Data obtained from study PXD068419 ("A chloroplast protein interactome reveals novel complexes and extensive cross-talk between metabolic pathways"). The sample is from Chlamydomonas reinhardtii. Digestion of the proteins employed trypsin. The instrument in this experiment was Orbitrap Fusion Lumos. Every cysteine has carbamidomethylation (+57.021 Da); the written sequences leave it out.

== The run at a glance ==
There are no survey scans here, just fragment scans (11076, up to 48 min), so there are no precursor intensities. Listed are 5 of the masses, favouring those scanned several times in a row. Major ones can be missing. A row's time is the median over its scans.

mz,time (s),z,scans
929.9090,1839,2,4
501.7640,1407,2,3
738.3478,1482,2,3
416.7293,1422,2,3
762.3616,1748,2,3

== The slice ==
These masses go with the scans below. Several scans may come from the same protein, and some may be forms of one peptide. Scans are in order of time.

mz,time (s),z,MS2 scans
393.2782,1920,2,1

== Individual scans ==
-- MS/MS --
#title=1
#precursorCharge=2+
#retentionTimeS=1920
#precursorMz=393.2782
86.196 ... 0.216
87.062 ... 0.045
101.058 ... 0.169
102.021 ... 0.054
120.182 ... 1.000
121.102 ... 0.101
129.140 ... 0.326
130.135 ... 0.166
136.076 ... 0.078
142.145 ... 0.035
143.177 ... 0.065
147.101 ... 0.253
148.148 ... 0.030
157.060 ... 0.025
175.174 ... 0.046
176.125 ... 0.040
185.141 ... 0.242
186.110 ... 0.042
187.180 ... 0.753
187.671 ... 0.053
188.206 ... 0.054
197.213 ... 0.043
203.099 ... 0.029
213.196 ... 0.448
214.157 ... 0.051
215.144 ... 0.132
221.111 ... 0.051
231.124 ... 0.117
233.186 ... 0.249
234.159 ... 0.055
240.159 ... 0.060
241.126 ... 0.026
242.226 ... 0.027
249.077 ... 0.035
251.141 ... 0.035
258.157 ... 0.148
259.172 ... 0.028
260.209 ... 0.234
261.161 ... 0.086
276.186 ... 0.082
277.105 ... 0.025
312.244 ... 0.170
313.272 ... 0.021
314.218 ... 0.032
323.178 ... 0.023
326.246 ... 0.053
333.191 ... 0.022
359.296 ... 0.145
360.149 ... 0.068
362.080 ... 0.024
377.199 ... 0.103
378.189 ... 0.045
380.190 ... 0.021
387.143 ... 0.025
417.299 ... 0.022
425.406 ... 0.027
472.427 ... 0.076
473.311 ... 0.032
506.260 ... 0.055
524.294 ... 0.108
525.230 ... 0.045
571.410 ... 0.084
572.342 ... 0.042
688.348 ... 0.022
Match: TLVIVLK
How sure: 90%
Source protein: Small ribosomal subunit protein bS18c (rps18, O20032)
Identified fragments: b2 at 215.14, y5 at 571.41, b3 at 314.22

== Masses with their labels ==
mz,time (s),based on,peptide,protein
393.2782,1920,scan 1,TLVIVLK,rps18